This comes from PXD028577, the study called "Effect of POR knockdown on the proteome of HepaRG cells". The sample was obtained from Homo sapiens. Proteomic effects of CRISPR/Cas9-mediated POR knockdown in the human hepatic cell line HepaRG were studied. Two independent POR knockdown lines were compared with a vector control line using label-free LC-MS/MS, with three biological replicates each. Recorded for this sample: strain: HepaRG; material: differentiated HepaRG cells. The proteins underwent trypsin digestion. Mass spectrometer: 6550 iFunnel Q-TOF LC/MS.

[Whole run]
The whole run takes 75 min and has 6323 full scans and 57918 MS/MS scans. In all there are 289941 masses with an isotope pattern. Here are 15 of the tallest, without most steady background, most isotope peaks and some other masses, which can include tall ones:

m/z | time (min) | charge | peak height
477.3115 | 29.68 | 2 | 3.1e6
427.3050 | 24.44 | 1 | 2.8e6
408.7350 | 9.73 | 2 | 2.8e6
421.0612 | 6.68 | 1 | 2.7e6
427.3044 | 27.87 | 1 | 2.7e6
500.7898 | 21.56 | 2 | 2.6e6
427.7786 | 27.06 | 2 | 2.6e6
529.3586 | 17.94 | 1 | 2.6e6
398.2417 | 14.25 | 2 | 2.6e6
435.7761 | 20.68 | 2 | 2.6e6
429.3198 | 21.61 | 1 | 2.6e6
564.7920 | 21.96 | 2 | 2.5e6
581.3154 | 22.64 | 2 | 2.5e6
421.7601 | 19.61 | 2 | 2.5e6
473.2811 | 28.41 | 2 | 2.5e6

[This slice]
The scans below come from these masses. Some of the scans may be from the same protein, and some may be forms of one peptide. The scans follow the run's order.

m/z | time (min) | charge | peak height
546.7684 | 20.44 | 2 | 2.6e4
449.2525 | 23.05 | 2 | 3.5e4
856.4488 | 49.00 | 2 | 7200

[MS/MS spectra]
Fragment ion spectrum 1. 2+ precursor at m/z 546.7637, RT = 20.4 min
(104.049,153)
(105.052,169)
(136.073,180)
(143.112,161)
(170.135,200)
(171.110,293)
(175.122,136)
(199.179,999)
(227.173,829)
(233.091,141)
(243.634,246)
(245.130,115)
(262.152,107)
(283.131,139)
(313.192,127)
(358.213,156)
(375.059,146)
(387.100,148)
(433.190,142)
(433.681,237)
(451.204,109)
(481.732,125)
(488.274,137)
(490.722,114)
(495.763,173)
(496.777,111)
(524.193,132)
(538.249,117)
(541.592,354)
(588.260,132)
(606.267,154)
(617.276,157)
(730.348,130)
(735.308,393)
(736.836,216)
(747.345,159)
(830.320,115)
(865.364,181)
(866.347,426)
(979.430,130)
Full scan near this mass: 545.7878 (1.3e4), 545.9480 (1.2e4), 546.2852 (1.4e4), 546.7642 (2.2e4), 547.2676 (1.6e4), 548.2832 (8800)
ID: LLMEDGMQR
Chance of being right: 99%
Peak identities:
(104.049,153) "?"
(105.052,169) "?"
(136.073,180) "?"
(143.112,161) "?"
(170.135,200) "?"
(171.110,293) "?"
(175.122,136) "y1+"
(199.179,999) "a2+"
(227.173,829) "b2+"
(233.091,141) "?"
(243.634,246) "?"
(245.130,115) "internal LM"
(262.152,107) "?"
(283.131,139) "?"
(313.192,127) "?"
(358.213,156) "b3+"
(375.059,146) "?"
(387.100,148) "?"
(433.190,142) "?"
(433.681,237) "y7++"
(451.204,109) "?"
(481.732,125) "?"
(488.274,137) "?"
(490.722,114) "?"
(495.763,173) "?"
(496.777,111) "?"
(524.193,132) "?"
(538.249,117) "parent-NH3++"
(541.592,354) "?"
(588.260,132) "y5-H2O+"
(606.267,154) "y5+"
(617.276,157) "?"
(730.348,130) "?"
(735.308,393) "y6+"
(736.836,216) "?"
(747.345,159) "?"
(830.320,115) "?"
(865.364,181) "?"
(866.347,426) "y7+"
(979.430,130) "y8+"

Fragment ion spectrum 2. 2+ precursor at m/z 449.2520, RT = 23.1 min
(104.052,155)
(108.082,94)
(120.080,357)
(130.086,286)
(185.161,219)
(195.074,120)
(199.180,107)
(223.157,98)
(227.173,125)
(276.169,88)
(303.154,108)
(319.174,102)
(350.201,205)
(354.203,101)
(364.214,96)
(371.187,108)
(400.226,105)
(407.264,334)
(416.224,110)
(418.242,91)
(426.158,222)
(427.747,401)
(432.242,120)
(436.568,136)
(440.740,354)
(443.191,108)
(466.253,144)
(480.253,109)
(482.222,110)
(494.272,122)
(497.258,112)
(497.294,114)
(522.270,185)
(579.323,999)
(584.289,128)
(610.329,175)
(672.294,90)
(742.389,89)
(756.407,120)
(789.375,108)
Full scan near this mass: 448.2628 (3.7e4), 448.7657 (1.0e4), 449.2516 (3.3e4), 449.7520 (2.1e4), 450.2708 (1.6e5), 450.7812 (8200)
ID: unknown

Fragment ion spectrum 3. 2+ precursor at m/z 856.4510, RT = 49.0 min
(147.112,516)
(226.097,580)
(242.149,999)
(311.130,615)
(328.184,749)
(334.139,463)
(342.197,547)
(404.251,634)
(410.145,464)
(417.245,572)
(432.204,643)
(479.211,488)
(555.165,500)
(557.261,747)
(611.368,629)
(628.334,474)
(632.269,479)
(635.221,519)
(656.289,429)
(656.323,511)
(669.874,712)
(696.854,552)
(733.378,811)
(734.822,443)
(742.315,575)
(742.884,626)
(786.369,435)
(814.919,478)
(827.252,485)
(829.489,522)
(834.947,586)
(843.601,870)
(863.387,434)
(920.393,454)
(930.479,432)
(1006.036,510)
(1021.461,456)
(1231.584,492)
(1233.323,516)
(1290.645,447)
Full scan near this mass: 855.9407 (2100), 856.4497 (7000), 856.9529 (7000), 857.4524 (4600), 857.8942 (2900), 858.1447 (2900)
ID: no peptide assigned

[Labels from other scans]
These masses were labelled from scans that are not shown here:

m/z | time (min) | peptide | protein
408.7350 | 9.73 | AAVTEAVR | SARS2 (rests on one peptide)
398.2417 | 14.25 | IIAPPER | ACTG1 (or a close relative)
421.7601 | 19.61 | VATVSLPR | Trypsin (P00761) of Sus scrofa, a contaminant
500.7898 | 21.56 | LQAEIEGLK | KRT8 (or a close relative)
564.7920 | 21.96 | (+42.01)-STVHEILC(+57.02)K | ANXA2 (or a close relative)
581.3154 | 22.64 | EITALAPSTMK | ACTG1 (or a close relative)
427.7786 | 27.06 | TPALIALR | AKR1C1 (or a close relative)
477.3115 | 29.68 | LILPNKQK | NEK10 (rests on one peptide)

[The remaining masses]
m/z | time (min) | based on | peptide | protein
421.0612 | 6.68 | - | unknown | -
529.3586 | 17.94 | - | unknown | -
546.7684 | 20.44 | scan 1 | LLMEDGMQR | SLC25A18
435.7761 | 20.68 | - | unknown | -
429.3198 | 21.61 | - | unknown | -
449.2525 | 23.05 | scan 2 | unknown | -
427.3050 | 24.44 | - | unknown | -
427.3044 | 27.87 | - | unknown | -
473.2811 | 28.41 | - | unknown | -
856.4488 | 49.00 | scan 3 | unknown | -